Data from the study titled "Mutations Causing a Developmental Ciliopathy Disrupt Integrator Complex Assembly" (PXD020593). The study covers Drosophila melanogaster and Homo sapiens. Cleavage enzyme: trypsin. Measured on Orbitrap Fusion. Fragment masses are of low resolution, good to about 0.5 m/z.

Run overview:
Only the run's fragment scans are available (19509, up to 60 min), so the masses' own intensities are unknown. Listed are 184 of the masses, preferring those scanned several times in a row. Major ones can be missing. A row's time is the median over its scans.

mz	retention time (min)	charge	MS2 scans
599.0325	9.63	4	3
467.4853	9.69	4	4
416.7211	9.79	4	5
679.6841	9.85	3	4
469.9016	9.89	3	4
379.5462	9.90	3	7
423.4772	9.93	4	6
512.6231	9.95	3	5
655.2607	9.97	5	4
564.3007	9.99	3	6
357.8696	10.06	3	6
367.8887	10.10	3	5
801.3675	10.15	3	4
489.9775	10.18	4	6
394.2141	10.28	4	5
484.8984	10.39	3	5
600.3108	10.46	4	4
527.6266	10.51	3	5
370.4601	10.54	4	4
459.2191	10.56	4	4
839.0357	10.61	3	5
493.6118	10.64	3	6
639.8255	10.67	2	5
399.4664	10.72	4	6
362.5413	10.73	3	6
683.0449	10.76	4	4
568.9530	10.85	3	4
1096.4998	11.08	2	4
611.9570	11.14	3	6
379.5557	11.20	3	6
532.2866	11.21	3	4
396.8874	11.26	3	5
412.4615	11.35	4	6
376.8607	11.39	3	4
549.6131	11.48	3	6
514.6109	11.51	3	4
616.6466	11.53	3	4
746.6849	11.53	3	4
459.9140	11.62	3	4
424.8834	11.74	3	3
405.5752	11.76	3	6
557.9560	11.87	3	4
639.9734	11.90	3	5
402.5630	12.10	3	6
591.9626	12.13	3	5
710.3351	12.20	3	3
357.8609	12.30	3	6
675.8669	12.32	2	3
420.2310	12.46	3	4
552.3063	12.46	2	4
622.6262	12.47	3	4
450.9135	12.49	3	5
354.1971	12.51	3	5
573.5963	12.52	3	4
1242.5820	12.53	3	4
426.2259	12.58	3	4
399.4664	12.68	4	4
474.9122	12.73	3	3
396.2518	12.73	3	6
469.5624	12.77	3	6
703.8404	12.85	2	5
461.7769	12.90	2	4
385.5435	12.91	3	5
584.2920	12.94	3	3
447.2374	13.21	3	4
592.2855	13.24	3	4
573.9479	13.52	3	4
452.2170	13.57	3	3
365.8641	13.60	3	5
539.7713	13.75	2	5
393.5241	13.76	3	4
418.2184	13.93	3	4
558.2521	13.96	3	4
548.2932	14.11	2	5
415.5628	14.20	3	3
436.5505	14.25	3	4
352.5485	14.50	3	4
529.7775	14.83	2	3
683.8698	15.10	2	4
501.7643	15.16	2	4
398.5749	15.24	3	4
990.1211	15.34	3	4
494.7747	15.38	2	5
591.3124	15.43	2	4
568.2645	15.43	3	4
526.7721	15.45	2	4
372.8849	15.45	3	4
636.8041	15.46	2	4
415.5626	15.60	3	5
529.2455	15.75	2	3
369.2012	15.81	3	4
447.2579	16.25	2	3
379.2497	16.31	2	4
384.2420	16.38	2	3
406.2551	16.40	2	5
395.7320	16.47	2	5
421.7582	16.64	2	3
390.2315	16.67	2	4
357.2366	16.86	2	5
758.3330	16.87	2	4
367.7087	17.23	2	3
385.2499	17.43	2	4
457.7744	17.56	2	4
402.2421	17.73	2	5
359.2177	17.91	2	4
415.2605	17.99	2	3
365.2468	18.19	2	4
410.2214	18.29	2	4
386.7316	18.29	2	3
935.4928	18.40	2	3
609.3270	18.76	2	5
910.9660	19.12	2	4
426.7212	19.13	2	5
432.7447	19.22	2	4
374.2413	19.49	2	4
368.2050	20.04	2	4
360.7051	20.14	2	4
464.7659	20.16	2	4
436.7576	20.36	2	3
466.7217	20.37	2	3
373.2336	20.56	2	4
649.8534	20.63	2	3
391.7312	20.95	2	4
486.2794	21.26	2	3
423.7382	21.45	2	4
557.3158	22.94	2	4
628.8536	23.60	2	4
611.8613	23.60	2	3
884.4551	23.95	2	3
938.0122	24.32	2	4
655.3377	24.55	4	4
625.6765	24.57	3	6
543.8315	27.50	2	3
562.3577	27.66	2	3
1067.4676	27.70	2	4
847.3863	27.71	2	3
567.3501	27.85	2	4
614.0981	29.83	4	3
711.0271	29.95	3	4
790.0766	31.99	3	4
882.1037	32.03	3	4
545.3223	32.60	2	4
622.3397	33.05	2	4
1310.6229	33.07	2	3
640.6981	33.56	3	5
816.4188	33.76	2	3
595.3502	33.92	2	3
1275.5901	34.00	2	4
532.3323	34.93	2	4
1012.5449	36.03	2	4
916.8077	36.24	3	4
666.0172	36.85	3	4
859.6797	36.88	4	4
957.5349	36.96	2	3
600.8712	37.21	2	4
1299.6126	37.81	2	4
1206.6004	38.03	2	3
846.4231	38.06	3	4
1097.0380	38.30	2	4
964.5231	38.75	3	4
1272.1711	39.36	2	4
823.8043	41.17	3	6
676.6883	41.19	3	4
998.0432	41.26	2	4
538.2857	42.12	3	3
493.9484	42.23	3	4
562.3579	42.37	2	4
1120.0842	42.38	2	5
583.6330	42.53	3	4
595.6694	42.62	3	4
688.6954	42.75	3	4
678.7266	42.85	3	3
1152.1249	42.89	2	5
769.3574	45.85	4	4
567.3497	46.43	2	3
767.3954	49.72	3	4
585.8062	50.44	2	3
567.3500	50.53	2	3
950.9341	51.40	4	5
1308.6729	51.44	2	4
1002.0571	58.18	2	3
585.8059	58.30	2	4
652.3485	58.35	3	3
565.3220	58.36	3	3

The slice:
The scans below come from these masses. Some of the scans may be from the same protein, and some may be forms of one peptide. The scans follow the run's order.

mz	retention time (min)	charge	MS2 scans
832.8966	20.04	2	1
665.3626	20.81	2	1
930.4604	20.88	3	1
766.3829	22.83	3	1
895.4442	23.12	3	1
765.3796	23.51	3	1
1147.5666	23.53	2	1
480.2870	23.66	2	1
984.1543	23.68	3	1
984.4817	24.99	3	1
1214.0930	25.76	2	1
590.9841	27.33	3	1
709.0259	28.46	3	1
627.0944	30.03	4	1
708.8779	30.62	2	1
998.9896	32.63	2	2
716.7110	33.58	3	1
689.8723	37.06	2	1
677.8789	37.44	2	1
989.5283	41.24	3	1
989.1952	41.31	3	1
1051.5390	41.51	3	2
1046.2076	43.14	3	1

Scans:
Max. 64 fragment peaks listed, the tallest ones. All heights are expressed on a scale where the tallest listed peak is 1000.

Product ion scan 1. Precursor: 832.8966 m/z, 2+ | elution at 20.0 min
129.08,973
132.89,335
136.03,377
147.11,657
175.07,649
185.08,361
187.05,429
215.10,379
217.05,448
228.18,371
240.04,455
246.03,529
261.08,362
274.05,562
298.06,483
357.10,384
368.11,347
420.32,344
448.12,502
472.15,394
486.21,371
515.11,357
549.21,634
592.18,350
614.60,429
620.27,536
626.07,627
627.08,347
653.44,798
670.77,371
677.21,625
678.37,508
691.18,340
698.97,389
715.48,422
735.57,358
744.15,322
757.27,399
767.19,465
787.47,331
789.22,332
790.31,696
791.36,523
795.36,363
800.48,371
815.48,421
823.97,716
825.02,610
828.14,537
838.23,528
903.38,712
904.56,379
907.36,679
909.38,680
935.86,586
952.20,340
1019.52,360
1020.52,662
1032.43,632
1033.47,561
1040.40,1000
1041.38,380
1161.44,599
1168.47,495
Putative peptide: TDGTEEELIQESSVK
ID confidence: 99%
Source protein: Transcription-associated protein 1 (Nipped-A, Q8I8U7, Drosophila melanogaster)
Ions assigned: y1 at 147.11; b2 at 217.05; y2 or a3 at 246.03; b3 at 274.05; y5 at 549.21; y6 at 677.21; y7 at 790.31; precursor-H2O(2+) at 823.97; y8 at 903.38; y8 isotope at 904.56; y9 at 1032.43; y10 at 1161.44

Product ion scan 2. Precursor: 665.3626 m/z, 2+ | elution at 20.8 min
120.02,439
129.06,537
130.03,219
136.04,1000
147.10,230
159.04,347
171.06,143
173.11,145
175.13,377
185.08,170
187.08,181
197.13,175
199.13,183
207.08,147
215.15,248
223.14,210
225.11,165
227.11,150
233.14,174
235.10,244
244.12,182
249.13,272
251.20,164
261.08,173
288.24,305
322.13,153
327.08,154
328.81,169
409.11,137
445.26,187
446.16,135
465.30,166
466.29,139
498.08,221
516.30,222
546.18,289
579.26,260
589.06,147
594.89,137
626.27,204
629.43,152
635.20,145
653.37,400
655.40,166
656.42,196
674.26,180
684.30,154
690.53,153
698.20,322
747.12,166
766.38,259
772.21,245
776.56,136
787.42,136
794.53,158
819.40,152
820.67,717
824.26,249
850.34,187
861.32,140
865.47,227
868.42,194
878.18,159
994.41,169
Putative peptide: ATYEVIHELVR
ID confidence: 99%
Source protein: Transcription-associated protein 1 (Nipped-A, Q8I8U7, Drosophila melanogaster)
Ions assigned: immonium Y at 136.04; b2 at 173.11; y1 at 175.13; b4 at 465.30; y4 at 516.30; b5-H2O at 546.18; y9(2+) at 579.26; y5 at 653.37; precursor-H2O(2+) at 656.42; y6 at 766.38; y7 at 865.47

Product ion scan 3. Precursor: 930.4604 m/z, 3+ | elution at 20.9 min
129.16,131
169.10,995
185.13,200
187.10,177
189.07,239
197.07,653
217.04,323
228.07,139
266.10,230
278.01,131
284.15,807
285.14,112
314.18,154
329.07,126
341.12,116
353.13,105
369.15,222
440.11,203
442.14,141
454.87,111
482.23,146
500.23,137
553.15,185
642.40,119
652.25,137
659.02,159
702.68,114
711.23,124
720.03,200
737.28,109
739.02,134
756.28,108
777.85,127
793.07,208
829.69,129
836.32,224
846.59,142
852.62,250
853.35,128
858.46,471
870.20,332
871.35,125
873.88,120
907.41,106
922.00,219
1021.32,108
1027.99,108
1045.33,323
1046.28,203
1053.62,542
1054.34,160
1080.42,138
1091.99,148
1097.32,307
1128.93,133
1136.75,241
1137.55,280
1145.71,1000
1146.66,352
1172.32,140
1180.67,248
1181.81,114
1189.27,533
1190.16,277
Putative peptide: SEPVSPSPSAIALNNNNNINNNHIMK
ID confidence: 90%
Source protein: SoxNeuro, isoform B (SoxN, M9PCZ7, Drosophila melanogaster)
Ions assigned: b2 at 217.04; y2 at 278.01; b5 at 500.23; y5 at 642.40; y19(3+) at 702.68; y6 at 756.28; y22(3+) at 793.07; y24(3+) at 858.46; y7 at 870.20; y7 isotope at 871.35; y19(2+) at 1053.62; y9-NH3 at 1080.42; y9 at 1097.32; y21(2+) at 1145.71; y22(2+) at 1189.27

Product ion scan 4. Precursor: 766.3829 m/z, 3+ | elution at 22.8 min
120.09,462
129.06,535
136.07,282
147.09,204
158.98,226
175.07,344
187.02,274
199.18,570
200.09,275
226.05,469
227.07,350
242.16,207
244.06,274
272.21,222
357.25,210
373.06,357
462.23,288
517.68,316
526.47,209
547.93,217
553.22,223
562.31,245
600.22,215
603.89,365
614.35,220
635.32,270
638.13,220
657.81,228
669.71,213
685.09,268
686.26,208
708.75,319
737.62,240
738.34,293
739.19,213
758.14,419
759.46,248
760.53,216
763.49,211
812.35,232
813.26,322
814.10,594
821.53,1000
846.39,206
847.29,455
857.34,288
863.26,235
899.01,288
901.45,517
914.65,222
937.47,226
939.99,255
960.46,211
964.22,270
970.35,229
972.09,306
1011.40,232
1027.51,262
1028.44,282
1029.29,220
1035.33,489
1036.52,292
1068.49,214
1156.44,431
Putative peptide: ILQDGEPQFIQENTMQHIR
ID confidence: 98%
Source protein: Transcription-associated protein 1 (Nipped-A, Q8I8U7, Drosophila melanogaster)
Ions assigned: immonium F at 120.09; y1 at 175.07; a2 at 199.18; y4 at 553.22; b10-H2O(2+) at 562.31; y10(2+) or b11(2+) at 635.32; b6-H2O at 638.13; y11(2+) at 708.75; y13(2+) at 821.53; b8-H2O at 863.26; y15(2+) at 914.65; y16(2+) at 972.09; y8-NH3 or b9-NH3 at 1011.40; y8 or b9 at 1028.44; y9 at 1156.44

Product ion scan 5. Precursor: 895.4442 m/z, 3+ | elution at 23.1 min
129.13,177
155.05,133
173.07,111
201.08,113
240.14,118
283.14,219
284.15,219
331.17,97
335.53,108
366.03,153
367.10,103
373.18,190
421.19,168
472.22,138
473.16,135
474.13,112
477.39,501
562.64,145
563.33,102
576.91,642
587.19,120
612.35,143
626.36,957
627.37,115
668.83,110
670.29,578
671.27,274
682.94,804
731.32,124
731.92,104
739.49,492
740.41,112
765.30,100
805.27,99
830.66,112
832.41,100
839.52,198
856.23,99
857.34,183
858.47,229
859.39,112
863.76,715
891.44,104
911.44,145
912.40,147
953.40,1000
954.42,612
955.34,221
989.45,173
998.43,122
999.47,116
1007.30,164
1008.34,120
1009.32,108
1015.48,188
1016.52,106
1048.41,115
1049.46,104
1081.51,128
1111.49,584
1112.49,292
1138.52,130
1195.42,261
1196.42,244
Putative peptide: EKYPMGGLMPGQTVGGGAPGEPVTPTR
ID confidence: 90%
Source protein: SoxNeuro, isoform B (SoxN, M9PCZ7, Drosophila melanogaster)
Ions assigned: b2-H2O at 240.14; y3 at 373.18; b3 at 421.19; y9(2+) at 477.39; y6 at 670.29; y6 isotope at 671.27; y18(2+) at 839.52; y8 at 856.23; b18-H2O(2+) at 857.34; y9 at 953.40; y9 isotope at 954.42; b9 at 1007.30; b9 isotope at 1008.34; y11 at 1081.51; y12 at 1138.52

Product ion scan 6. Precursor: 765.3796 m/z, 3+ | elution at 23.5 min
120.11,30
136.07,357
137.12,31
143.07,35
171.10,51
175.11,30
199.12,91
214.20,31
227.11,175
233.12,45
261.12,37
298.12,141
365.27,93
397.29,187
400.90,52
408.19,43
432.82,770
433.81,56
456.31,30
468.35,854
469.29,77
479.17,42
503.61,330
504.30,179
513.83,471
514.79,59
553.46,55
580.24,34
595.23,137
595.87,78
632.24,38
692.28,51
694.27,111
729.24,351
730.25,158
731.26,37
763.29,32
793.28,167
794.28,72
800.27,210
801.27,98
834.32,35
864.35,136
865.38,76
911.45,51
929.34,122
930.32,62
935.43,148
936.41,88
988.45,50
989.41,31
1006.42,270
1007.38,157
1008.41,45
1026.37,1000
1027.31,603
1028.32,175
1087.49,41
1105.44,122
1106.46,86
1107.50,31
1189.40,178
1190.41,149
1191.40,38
Putative peptide: TPPAAAAGGVAAAVYPEAPEC[+57.0215]ARP
ID confidence: 99%
Source protein: a variant or close relative of C-terminal-binding protein (CtBP, O46036, Drosophila melanogaster)
Ions assigned: immonium Y at 136.07; a2 at 171.10; b2 at 199.12; y6(2+) at 365.27; b10(2+) at 397.29; b11(2+) at 432.82; b12(2+) at 468.35; b13(2+) at 503.61; y9(2+) at 513.83; b7 at 580.24; y10(2+) at 595.23; y5 at 632.24; b9 at 694.27; y6 at 729.24; y6 isotope at 730.25; b10 at 793.28; b10 isotope at 794.28; y7 at 800.27; y7 isotope at 801.27; b11 at 864.35; b11 isotope at 865.38; y8 at 929.34; y8 isotope at 930.32; b12 at 935.43; b12 isotope at 936.41; b13-H2O at 988.45; b13-H2O isotope at 989.41; b13 at 1006.42; b13 isotope at 1007.38; y9 at 1026.37; y9 isotope at 1027.31; b14-H2O at 1087.49; b14 at 1105.44; b14 isotope at 1106.46; y10 at 1189.40; y10 isotope at 1190.41

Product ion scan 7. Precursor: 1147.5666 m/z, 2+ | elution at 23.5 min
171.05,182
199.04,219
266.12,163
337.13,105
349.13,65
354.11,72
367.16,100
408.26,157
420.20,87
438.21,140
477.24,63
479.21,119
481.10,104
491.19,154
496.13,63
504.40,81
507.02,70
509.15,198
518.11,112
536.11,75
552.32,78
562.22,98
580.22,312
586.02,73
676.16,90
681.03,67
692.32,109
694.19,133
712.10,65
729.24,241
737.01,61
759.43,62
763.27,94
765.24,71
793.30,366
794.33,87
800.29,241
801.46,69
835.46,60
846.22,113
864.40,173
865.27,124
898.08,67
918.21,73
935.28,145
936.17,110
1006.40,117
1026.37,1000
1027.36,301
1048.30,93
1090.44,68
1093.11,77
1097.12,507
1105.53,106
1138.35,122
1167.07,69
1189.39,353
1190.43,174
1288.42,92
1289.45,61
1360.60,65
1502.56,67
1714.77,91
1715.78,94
The same neutral mass as scan 6, at another charge and at about the same time. The peaks in common include that scan's b11, b12, b13, b14, y6, y7, y9 and y10.
Putative peptide: TPPAAAAGGVAAAVYPEAPEC[+57.0215]ARP
ID confidence: 99%
Source protein: a variant or close relative of C-terminal-binding protein (CtBP, O46036, Drosophila melanogaster)
Ions assigned: a2 at 171.05; b2 at 199.04; b4-H2O at 349.13; b4 at 367.16; b5-H2O at 420.20; b5 at 438.21; a6 at 481.10; b6-H2O at 491.19; b6 at 509.15; a7 at 552.32; b7-H2O at 562.22; b7 at 580.22; b9-H2O at 676.16; b9 at 694.19; y6-NH3 at 712.10; y6 at 729.24; a10 at 765.24; b10 at 793.30; b10 isotope at 794.33; y7 at 800.29; y7 isotope at 801.46; b11-H2O at 846.22; b11 at 864.40; b11 isotope at 865.27; b12 at 935.28; b12 isotope at 936.17; b13 at 1006.40; y9 at 1026.37; y9 isotope at 1027.36; y22(2+) at 1048.30; y23(2+) at 1097.12; b14 at 1105.53; precursor-H2O(2+) at 1138.35; y10 at 1189.39; y10 isotope at 1190.43; y11 at 1288.42; y11 isotope at 1289.45; y17 at 1714.77; y17 isotope at 1715.78

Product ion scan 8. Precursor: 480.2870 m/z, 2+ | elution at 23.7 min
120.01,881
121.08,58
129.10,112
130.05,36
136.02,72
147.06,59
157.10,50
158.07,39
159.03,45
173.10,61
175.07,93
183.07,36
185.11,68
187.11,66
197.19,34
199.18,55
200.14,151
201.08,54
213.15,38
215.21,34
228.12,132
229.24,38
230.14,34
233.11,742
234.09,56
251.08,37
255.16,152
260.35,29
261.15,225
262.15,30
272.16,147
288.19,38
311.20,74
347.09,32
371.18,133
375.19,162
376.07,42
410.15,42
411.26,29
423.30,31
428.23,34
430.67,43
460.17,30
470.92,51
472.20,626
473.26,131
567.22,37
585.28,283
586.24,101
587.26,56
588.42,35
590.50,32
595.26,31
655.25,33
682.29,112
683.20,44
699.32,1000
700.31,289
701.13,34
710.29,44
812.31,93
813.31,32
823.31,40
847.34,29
Putative peptide: FLNITVPR
ID confidence: 99%
Source protein: Transcription-associated protein 1 (Nipped-A, Q8I8U7, Drosophila melanogaster)
Ions assigned: y1-H2O at 157.10; y1 at 175.07; a2 at 233.11; y2-NH3 at 255.16; b2 at 261.15; y2 at 272.16; a3 at 347.09; y3 at 371.18; b3 at 375.19; b3 isotope at 376.07; y4 at 472.20; y4 isotope at 473.26; y5-H2O at 567.22; y5 at 585.28; y5 isotope at 586.24; y6-NH3 at 682.29; y6-NH3 isotope at 683.20; y6 at 699.32; y6 isotope at 700.31; y7 at 812.31; y7 isotope at 813.31

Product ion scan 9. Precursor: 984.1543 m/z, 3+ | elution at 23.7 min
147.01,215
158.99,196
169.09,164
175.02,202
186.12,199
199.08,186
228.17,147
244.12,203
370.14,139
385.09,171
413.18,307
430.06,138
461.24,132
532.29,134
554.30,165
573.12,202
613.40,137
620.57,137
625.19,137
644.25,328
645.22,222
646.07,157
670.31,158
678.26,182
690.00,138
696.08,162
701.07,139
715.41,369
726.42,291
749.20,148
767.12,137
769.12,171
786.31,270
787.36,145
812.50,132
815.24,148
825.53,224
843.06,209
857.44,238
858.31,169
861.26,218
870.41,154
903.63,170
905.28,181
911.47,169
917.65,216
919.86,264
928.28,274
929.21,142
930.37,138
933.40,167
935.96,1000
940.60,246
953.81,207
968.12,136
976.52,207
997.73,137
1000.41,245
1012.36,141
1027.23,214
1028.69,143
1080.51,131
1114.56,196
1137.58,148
Putative peptide: VQGQPGQNQSLNGSGGSAAAAAAAAAAAAQQAR
ID confidence: 90%
Source protein: SoxNeuro, isoform B (SoxN, M9PCZ7, Drosophila melanogaster)
Ions assigned: y1 at 175.02; b2 or y2-H2O at 228.17; b4 at 413.18; y5 at 573.12; y6 at 644.25; b7-NH3 or y16(2+) at 678.26; y7 at 715.41; y8 at 786.31; y8 isotope at 787.36; b18-H2O(2+) at 825.53; y9 at 857.44; y9 isotope at 858.31; b20(2+) at 905.28; y10 at 928.28; y10 isotope at 929.21; b22(2+) at 976.52; b11 at 1137.58

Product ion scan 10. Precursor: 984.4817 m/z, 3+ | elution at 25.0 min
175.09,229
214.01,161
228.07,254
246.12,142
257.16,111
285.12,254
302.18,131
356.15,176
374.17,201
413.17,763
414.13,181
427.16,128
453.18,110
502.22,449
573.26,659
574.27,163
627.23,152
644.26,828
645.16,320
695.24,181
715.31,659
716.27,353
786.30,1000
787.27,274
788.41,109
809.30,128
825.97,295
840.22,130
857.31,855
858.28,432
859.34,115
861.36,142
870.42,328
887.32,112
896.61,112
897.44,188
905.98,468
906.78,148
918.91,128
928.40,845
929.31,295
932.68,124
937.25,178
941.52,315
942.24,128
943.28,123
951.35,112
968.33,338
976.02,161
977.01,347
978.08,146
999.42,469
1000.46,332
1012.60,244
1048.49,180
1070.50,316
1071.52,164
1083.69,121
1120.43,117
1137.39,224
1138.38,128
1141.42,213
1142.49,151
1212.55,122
Against scan 9, the neutral mass is about 0.98 Da heavier. Shared peaks include that scan's b22(2+), y1, y5, y6, y7, y8, y9 and y10.
Putative peptide: VQGQPGQNQSLN[+0.9840]GSGGSAAAAAAAAAAAAQQAR
ID confidence: 85%
Source protein: SoxNeuro, isoform B (SoxN, M9PCZ7, Drosophila melanogaster)
Ions assigned: y1 at 175.09; b2 at 228.07; y2 at 246.12; a3 at 257.16; b3 at 285.12; y3-H2O at 356.15; y3 at 374.17; b4 at 413.17; b4 isotope at 414.13; y4 at 502.22; y5 at 573.26; y5 isotope at 574.27; y6-NH3 at 627.23; y6 at 644.26; y6 isotope at 645.16; b7 at 695.24; y7 at 715.31; y7 isotope at 716.27; y8 at 786.30; y8 isotope at 787.27; b8 at 809.30; b18-H2O(2+) at 825.97; y9 at 857.31; y9 isotope at 858.28; b19-H2O(2+) at 861.36; b19(2+) at 870.42; b20(2+) at 905.98; y10 at 928.40; y10 isotope at 929.31; b9 at 937.25; b21(2+) at 941.52; b22(2+) at 977.01; y11 at 999.42; y11 isotope at 1000.46; b23(2+) at 1012.60; y12 at 1070.50; y12 isotope at 1071.52; b25(2+) at 1083.69; b11 at 1137.39; b11 isotope at 1138.38; y13 at 1141.42; y13 isotope at 1142.49; y14 at 1212.55

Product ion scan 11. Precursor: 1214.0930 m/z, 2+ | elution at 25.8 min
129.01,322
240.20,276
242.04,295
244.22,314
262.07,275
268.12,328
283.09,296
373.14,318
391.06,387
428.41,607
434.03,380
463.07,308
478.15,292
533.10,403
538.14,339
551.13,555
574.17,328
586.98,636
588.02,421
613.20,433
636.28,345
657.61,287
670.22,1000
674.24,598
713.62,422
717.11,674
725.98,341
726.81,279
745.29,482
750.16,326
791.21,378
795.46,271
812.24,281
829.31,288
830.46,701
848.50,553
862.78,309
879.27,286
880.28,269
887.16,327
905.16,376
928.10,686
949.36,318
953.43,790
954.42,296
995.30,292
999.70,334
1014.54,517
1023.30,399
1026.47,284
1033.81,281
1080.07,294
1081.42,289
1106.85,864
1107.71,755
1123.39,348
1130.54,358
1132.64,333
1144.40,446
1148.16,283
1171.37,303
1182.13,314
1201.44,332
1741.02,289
Relative to scan 5, this peptide measures about 257.14 Da lighter. Recurring here: that scan's y3, y6, y9 and y11. Shifted by that mass: that scan's b9 to 750.16 (b7 here).
Putative peptide: YPMGGLMPGQTVGGGAPGEPVTPTR
ID confidence: 70%
Source protein: SoxNeuro, isoform B (SoxN, M9PCZ7, Drosophila melanogaster), if the peptide is right
Ions assigned: y3 at 373.14; a5 at 478.15; y6 at 670.22; b7 at 750.16; y17(2+) at 791.21; b8-H2O at 829.31; y19(2+) at 905.16; y9 at 953.43; y9 isotope at 954.42; b10-H2O at 1014.54; y11 at 1081.42; y24(2+) at 1132.64

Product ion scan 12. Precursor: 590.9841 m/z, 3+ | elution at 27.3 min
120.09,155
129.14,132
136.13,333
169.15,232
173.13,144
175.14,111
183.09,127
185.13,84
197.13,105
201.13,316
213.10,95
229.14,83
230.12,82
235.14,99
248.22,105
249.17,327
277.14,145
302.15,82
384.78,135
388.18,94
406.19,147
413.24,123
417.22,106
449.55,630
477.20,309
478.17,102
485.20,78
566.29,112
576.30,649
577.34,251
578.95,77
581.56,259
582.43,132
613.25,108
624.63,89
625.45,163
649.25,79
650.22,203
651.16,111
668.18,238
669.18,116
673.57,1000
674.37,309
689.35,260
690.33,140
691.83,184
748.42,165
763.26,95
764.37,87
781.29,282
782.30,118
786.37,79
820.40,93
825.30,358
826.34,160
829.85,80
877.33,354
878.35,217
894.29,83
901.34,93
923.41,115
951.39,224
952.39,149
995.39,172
Putative peptide: ETHQTALIGMLVASATK
ID confidence: 99%
Source protein: Transcription-associated protein 1 (Nipped-A, Q8I8U7, Drosophila melanogaster)
Ions assigned: y2 at 248.22; y4-H2O at 388.18; y4 at 406.19; y5 at 477.20; y6 at 576.30; y6 isotope at 577.34; y12-H2O(2+) at 578.95; b6-H2O at 650.22; b6 at 668.18; b6 isotope at 669.18; y7 at 689.35; y7 isotope at 690.33; b7-H2O at 763.26; b7 at 781.29; b7 isotope at 782.30; y8 at 820.40; y9 at 877.33; y9 isotope at 878.35; b8 at 894.29; b9 at 951.39; b9 isotope at 952.39

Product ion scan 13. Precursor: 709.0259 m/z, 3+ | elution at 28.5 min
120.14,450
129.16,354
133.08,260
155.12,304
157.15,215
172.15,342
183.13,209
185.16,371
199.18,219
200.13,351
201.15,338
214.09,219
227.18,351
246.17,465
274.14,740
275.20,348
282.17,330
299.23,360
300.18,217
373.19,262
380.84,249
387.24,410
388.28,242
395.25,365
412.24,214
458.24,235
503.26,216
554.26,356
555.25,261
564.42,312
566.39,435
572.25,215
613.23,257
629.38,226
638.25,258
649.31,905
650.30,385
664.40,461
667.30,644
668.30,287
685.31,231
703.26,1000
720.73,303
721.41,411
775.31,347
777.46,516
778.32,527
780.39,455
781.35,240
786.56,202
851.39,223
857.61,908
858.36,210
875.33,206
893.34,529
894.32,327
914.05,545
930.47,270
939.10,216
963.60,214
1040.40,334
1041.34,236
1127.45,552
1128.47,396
Putative peptide: QAVLC[+57.0215]ILAESFDEPNYKK
ID confidence: 99%
Source protein: Small ribosomal subunit protein eS12 (RpS12, P80455, Drosophila melanogaster)
Ions assigned: immonium F at 120.14; b2 at 200.13; b3 at 299.23; b4 at 412.24; b5-H2O at 554.26; y9(2+) at 564.42; b5 at 572.25; y5 at 649.31; y5 isotope at 650.30; y11(2+) at 664.40; b6-H2O at 667.30; b6 at 685.31; precursor-H2O(3+) at 703.26; y12(2+) at 720.73; y13(2+) at 777.46; y6 at 778.32; b7-H2O at 780.39; b8-H2O at 851.39; y14(2+) at 857.61; y7-H2O at 875.33; y7 at 893.34; y7 isotope at 894.32; y15(2+) at 914.05; y16(2+) at 963.60; y8 at 1040.40; y8 isotope at 1041.34; y9 at 1127.45; y9 isotope at 1128.47

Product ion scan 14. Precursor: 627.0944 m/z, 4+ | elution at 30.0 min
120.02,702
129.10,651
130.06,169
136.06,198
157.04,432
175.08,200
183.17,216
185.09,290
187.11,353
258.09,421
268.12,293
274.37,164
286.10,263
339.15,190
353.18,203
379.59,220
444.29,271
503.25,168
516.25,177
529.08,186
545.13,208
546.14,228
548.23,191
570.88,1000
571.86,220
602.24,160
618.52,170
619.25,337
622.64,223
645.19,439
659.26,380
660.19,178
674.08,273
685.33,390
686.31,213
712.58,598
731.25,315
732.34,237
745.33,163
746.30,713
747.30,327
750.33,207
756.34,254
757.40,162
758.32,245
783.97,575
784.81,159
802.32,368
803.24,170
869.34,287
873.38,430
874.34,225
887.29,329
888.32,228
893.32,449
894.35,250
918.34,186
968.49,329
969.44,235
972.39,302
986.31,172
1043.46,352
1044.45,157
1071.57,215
Putative peptide: GVTLDSIRPLAYSTLADLAHHVR
ID confidence: 99%
Source protein: Transcription-associated protein 1 (Nipped-A, Q8I8U7, Drosophila melanogaster)
Ions assigned: a2 at 129.10; immonium Y at 136.06; b2 at 157.04; y1 at 175.08; b3 at 258.09; b4-H2O at 353.18; y9(2+) at 516.25; y4 at 548.23; y5 at 619.25; precursor-H2O(4+) at 622.64; y17(3+) at 645.19; y19(3+) at 712.58; y20(3+) at 750.33; y14(2+) or y21(3+) at 783.97; b17(2+) at 887.29; y8 at 918.34

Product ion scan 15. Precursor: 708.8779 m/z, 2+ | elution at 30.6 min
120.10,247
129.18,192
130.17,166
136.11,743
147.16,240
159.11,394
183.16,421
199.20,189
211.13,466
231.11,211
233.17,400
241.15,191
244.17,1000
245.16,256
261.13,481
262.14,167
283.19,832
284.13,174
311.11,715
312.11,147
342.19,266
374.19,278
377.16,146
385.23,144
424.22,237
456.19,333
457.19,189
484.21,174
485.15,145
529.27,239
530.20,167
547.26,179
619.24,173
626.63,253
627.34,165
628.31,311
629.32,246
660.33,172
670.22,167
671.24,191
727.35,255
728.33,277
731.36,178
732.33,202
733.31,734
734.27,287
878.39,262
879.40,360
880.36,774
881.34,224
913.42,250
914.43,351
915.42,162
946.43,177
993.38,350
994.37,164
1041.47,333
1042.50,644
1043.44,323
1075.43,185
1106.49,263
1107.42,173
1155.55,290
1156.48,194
Putative peptide: [+42.0106]-SVIENVPVNTFR
ID confidence: 75%
Source protein: Transcription-associated protein 1 (Nipped-A, Q8I8U7, Drosophila melanogaster), if the peptide is right
Ions assigned: immonium F at 120.10; b2-H2O at 211.13; b3 at 342.19; y5-NH3 at 619.24; y6 at 733.31; y6 isotope at 734.27; b8 at 880.36; b8 isotope at 881.34; y8 at 946.43; y9 at 1075.43

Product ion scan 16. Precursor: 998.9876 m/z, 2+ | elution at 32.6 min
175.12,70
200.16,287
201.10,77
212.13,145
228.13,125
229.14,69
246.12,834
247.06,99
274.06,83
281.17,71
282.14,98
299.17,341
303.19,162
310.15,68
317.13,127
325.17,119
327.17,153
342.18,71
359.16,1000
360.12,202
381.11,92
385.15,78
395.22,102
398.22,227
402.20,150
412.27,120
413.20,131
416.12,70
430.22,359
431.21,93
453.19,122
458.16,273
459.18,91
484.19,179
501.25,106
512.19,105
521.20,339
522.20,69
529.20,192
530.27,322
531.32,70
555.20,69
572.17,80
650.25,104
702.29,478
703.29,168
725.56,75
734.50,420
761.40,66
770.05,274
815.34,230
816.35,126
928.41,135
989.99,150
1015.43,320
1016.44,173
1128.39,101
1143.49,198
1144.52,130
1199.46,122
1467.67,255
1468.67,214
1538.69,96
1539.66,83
Compared with scan 13, the neutral mass is about 128.10 Da lighter. Recurring here: scan 13's b2, b3, b4 and b5. Moved by the same mass: scan 13's y5 to 521.20 (y4 here), y6 to 650.25 (y5 here).
Putative peptide: QAVLC[+57.0215]ILAESFDEPNYK
ID confidence: 90%
Source protein: Small ribosomal subunit protein eS12 (RpS12, P80455, Drosophila melanogaster)
Ions assigned: b2 at 200.16; b3-H2O at 281.17; b3-NH3 at 282.14; b3 at 299.17; y2 at 310.15; b4-NH3 at 395.22; b4 at 412.27; y4 at 521.20; y4 isotope at 522.20; b5-NH3 at 555.20; b5 at 572.17; y5 at 650.25; precursor-H2O(2+) at 989.99; y9 at 1128.39; y10 at 1199.46

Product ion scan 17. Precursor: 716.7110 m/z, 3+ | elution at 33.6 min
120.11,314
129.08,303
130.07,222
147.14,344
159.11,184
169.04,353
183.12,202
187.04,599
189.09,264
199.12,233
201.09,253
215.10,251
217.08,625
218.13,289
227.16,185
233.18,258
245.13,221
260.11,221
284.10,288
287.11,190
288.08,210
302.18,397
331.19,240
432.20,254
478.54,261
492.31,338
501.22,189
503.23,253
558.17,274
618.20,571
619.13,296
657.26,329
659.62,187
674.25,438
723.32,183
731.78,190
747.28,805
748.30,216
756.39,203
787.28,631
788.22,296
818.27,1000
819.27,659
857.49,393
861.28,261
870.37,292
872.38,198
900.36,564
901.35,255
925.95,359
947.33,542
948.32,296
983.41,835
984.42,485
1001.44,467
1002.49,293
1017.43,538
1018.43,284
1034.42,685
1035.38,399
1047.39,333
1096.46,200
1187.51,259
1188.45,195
Putative peptide: LFFHELLTLSEAEDATLAK
ID confidence: 99%
Source protein: Transcription-associated protein 1 (Nipped-A, Q8I8U7, Drosophila melanogaster)
Ions assigned: immonium F at 120.11; y1-H2O at 129.08; y1 at 147.14; y3 at 331.19; y4 at 432.20; b8(2+) at 501.22; y5 at 503.23; b9(2+) at 558.17; y6 at 618.20; y6 isotope at 619.13; b5 at 674.25; y7 at 747.28; y7 isotope at 748.30; b6 at 787.28; b6 isotope at 788.22; y8 at 818.27; y8 isotope at 819.27; a7 at 872.38; b7 at 900.36; b7 isotope at 901.35; y9 at 947.33; y9 isotope at 948.32; b8-H2O at 983.41; b8-H2O isotope at 984.42; b8 or b18(2+) at 1001.44; y10 at 1034.42; y10 isotope at 1035.38; b9-H2O at 1096.46

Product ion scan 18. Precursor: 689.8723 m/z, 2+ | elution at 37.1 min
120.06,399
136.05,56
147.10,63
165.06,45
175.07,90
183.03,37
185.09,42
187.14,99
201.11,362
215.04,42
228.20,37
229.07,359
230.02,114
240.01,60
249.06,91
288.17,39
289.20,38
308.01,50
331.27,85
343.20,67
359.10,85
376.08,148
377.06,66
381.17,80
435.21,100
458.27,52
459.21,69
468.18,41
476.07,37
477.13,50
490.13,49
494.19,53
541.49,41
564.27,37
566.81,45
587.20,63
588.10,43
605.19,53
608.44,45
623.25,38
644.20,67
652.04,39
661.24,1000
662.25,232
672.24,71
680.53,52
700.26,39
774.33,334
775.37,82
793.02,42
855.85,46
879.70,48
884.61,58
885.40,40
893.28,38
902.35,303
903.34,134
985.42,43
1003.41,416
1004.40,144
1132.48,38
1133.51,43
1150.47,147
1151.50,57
Putative peptide: DLFTQLPEFLR
ID confidence: 99%
Source protein: Protein teflon (tef, Q7K4M4, Drosophila melanogaster)
Ions assigned: immonium F at 120.06; y1 at 175.07; a2 at 201.11; b2 at 229.07; y2 at 288.17; y5(2+) at 331.27; b3-NH3 at 359.10; b3 at 376.08; y3 at 435.21; b4-H2O at 459.21; b4 at 477.13; y4 at 564.27; b5-H2O at 587.20; b5 at 605.19; y5-NH3 at 644.20; y5 at 661.24; y5 isotope at 662.25; b6-H2O at 700.26; y6 at 774.33; y6 isotope at 775.37; y7 at 902.35; y7 isotope at 903.34; y8-H2O at 985.42; y8 at 1003.41; y8 isotope at 1004.40; y9-H2O at 1132.48; y9-NH3 at 1133.51; y9 at 1150.47; y9 isotope at 1151.50

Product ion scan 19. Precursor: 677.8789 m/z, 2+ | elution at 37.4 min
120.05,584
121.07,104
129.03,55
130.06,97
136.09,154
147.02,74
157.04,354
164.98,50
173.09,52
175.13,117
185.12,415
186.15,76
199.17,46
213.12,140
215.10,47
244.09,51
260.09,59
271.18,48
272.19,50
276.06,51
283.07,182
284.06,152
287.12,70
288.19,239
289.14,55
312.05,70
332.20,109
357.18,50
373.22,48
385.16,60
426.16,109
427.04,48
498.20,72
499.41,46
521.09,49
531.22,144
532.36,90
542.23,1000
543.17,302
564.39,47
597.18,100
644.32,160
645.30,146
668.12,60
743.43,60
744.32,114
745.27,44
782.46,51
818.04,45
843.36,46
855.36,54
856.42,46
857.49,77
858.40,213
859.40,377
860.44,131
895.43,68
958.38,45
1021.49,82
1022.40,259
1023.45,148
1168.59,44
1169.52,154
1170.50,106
Putative peptide: ALFQNLFNFLK
ID confidence: 85%
Source protein: Transcription-associated protein 1 (Nipped-A, Q8I8U7, Drosophila melanogaster)
Ions assigned: immonium F at 120.05; y1-H2O at 129.03; y1-NH3 at 130.06; y1 at 147.02; a2 at 157.04; b2 at 185.12; y2 at 260.09; b3 at 332.20; y4 at 521.09; y7 at 895.43

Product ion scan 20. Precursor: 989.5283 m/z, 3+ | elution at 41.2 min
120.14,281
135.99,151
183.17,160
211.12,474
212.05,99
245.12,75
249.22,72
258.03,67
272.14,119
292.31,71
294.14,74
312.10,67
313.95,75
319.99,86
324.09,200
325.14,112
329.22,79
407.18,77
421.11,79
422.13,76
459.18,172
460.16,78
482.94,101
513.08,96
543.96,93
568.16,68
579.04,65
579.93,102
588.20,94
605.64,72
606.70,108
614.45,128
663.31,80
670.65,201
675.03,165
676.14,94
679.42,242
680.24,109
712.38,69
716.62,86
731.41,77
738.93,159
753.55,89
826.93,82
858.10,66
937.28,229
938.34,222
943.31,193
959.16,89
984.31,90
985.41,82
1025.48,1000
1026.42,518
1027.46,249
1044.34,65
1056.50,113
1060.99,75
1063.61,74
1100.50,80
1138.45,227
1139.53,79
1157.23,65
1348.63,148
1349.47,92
Putative peptide: SIGGGSHDLLYQEFLPLLPNLLEGLNR selected as M+1
ID confidence: 70%
Other contenders: SIGGGSHDLLYQ[+0.9840]EFLPLLPNLLEGLNR, 10%
A deamidated peptide is hard to tell from a heavier isotope of the unmodified one.
Source protein: Transcription-associated protein 1 (Nipped-A, Q8I8U7, Drosophila melanogaster), if the peptide is right
Ions assigned, assuming the first: immonium F at 120.14; immonium Y at 135.99; b3 at 258.03; y4 or b6 at 459.18; y9(2+) at 513.08; a7 at 568.16; y5 at 588.20; y12(2+) at 675.03; b13(2+) at 679.42; y13(2+) at 731.41; b16(2+) at 858.10; b10 at 937.28; y9 at 1025.48; y9 isotope at 1026.42; b11 at 1100.50; y10 at 1138.45; y10 isotope at 1139.53; y12 at 1348.63; y12 isotope at 1349.47

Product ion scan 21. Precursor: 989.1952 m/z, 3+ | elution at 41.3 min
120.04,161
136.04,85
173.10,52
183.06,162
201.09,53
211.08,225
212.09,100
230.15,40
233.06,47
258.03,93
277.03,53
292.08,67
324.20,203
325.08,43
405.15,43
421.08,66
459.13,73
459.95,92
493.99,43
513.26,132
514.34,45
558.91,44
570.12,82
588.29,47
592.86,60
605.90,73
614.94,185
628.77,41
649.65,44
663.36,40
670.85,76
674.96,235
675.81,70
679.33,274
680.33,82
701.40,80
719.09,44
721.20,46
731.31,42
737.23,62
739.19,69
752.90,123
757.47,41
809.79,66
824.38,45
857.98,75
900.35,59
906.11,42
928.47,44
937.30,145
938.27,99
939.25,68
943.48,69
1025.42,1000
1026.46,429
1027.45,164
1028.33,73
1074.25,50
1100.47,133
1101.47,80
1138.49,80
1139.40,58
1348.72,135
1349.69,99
Putative peptide: SIGGGSHDLLYQEFLPLLPNLLEGLNR
ID confidence: 99%
Source protein: Transcription-associated protein 1 (Nipped-A, Q8I8U7, Drosophila melanogaster)
Ions assigned: immonium F at 120.04; immonium Y at 136.04; a2 at 173.10; b2-H2O at 183.06; b2 at 201.09; b3 at 258.03; y9(2+) at 513.26; y5-H2O or y10(2+) at 570.12; y5 at 588.29; b12(2+) at 614.94; y12(2+) at 674.96; b13(2+) at 679.33; y6 at 701.40; y13(2+) at 731.31; b14(2+) at 752.90; b9 at 824.38; b16(2+) at 857.98; y8 at 928.47; b10 at 937.30; b10 isotope at 938.27; y9 at 1025.42; y9 isotope at 1026.46; b11 at 1100.47; b11 isotope at 1101.47; y10 at 1138.49; y10 isotope at 1139.40; y12 at 1348.72; y12 isotope at 1349.69

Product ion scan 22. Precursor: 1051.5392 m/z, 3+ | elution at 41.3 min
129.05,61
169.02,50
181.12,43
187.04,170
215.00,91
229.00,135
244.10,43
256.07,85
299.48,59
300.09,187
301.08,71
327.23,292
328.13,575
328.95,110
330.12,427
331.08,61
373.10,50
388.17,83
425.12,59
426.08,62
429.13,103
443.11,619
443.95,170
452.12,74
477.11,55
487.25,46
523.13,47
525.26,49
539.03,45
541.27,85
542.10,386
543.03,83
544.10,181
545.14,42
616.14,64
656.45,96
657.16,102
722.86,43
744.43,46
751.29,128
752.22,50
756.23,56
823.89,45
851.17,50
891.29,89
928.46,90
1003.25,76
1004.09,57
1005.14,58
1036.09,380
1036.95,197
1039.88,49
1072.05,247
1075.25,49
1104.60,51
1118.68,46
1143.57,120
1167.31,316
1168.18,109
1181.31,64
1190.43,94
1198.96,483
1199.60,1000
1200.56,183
Putative peptide: [+42.0106]-ADVDVDVPSAAPVLDGAM[+15.9949]DINTALQEVLKK
ID confidence: 99%
Source protein: Small ribosomal subunit protein eS12 (RpS12, P80455, Drosophila melanogaster)
Ions assigned: y1-H2O at 129.05; b2 at 229.00; y4(2+) at 244.10; a3 at 300.09; b3 at 328.13; y3 at 388.17; b4-H2O at 425.12; y7(2+) at 429.13; b4 at 443.11; b4 isotope at 443.95; y4 at 487.25; b5 at 542.10; b5 isotope at 543.03; b6 at 657.16; y6 at 744.43; b7 at 756.23; y15(2+) at 823.89; b18(2+) at 891.29; y8 at 928.46; y19(2+) at 1036.09; y20(2+) at 1072.05; y10 at 1143.57; y23(2+) at 1199.60

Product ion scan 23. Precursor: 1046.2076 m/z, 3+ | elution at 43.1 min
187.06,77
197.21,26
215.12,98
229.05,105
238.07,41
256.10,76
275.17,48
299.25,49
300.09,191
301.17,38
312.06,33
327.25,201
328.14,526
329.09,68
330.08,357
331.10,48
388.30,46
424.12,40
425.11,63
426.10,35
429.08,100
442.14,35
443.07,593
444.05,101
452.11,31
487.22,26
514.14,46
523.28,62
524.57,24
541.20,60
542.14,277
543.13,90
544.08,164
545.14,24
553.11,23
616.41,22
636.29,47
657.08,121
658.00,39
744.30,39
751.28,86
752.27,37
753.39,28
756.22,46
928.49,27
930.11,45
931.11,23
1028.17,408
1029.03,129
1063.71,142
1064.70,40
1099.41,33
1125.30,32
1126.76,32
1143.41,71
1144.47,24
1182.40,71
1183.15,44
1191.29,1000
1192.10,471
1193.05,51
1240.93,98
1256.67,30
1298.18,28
Relative to scan 22, the neutral mass is about 15.99 Da lighter. Shared peaks include scan 22's b5, b6, b7, y3, y4, y6, y7(2+) and y8. Shifted by that mass, divided by the ion's charge: scan 22's y19(2+) to 1028.17, y20(2+) to 1063.71, y23(2+) to 1191.29.
Putative peptide: [+42.0106]-ADVDVDVPSAAPVLDGAMDINTALQEVLKK
ID confidence: 99%
Source protein: Small ribosomal subunit protein eS12 (RpS12, P80455, Drosophila melanogaster)
Ions assigned: b2 at 229.05; y2 at 275.17; a3 at 300.09; b3 at 328.14; y3 at 388.30; b4-H2O at 425.11; y7(2+) at 429.08; b4 at 443.07; b4 isotope at 444.05; y4 at 487.22; b5 at 542.14; b5 isotope at 543.13; y5 at 616.41; b6 at 657.08; b6 isotope at 658.00; y6 at 744.30; b7 at 756.22; y8 at 928.49; y17(2+) at 930.11; y19(2+) at 1028.17; y20(2+) at 1063.71; y23(2+) at 1191.29; y24(2+) at 1240.93; y11 at 1256.67; y25(2+) at 1298.18

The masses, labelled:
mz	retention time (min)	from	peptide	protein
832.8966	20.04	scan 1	TDGTEEELIQESSVK	Nipped-A
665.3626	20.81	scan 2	ATYEVIHELVR	Nipped-A
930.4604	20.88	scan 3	SEPVSPSPSAIALNNNNNINNNHIMK	SoxN
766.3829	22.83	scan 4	ILQDGEPQFIQENTMQHIR	Nipped-A
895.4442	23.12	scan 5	EKYPMGGLMPGQTVGGGAPGEPVTPTR	SoxN
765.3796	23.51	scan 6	TPPAAAAGGVAAAVYPEAPEC[+57.0215]ARP	a variant or close relative of CtBP
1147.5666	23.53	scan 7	TPPAAAAGGVAAAVYPEAPEC[+57.0215]ARP	a variant or close relative of CtBP
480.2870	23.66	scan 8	FLNITVPR	Nipped-A
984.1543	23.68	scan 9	VQGQPGQNQSLNGSGGSAAAAAAAAAAAAQQAR	SoxN
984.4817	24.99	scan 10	VQGQPGQNQSLN[+0.9840]GSGGSAAAAAAAAAAAAQQAR	SoxN
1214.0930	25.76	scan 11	YPMGGLMPGQTVGGGAPGEPVTPTR (uncertain)	SoxN, if the peptide is right
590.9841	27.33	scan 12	ETHQTALIGMLVASATK	Nipped-A
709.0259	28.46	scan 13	QAVLC[+57.0215]ILAESFDEPNYKK	RpS12
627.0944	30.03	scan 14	GVTLDSIRPLAYSTLADLAHHVR	Nipped-A
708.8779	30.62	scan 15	[+42.0106]-SVIENVPVNTFR (uncertain)	Nipped-A, if the peptide is right
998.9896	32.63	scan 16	QAVLC[+57.0215]ILAESFDEPNYK	RpS12
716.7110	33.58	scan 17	LFFHELLTLSEAEDATLAK	Nipped-A
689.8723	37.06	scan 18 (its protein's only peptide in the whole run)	DLFTQLPEFLR	tef (rests on one peptide)
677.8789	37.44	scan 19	ALFQNLFNFLK	Nipped-A
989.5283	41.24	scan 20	SIGGGSHDLLYQEFLPLLPNLLEGLNR selected as M+1 (uncertain)	Nipped-A, if the peptide is right
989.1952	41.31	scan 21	SIGGGSHDLLYQEFLPLLPNLLEGLNR	Nipped-A
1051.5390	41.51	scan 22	[+42.0106]-ADVDVDVPSAAPVLDGAM[+15.9949]DINTALQEVLKK	RpS12
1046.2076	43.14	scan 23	[+42.0106]-ADVDVDVPSAAPVLDGAMDINTALQEVLKK	RpS12

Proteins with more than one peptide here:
- Scans 1, 2, 4, 8, 12, 14, 17, 19 and 21: 9 peptides of Transcription-associated protein 1 (Nipped-A, Q8I8U7, Drosophila melanogaster). These scans cover residues 63-81, 358-380, 733-759, 981-997, 1125-1135, 1187-1197, 1284-1302, 1960-1974 and 3495-3502 of its 3790 residues. Scans 15 and 20 may belong here too.
- Scans 3, 5, 9 and 10: 3 peptides of SoxNeuro, isoform B (SoxN, M9PCZ7, Drosophila melanogaster). These scans cover residues 262-321 and 440-465 of its 761 residues. Scan 11 may belong here too.
- Scans 13, 16, 22 and 23: 3 peptides of Small ribosomal subunit protein eS12 (RpS12, P80455, Drosophila melanogaster). These scans cover residues 2-31 and 53-70 of its 139 residues.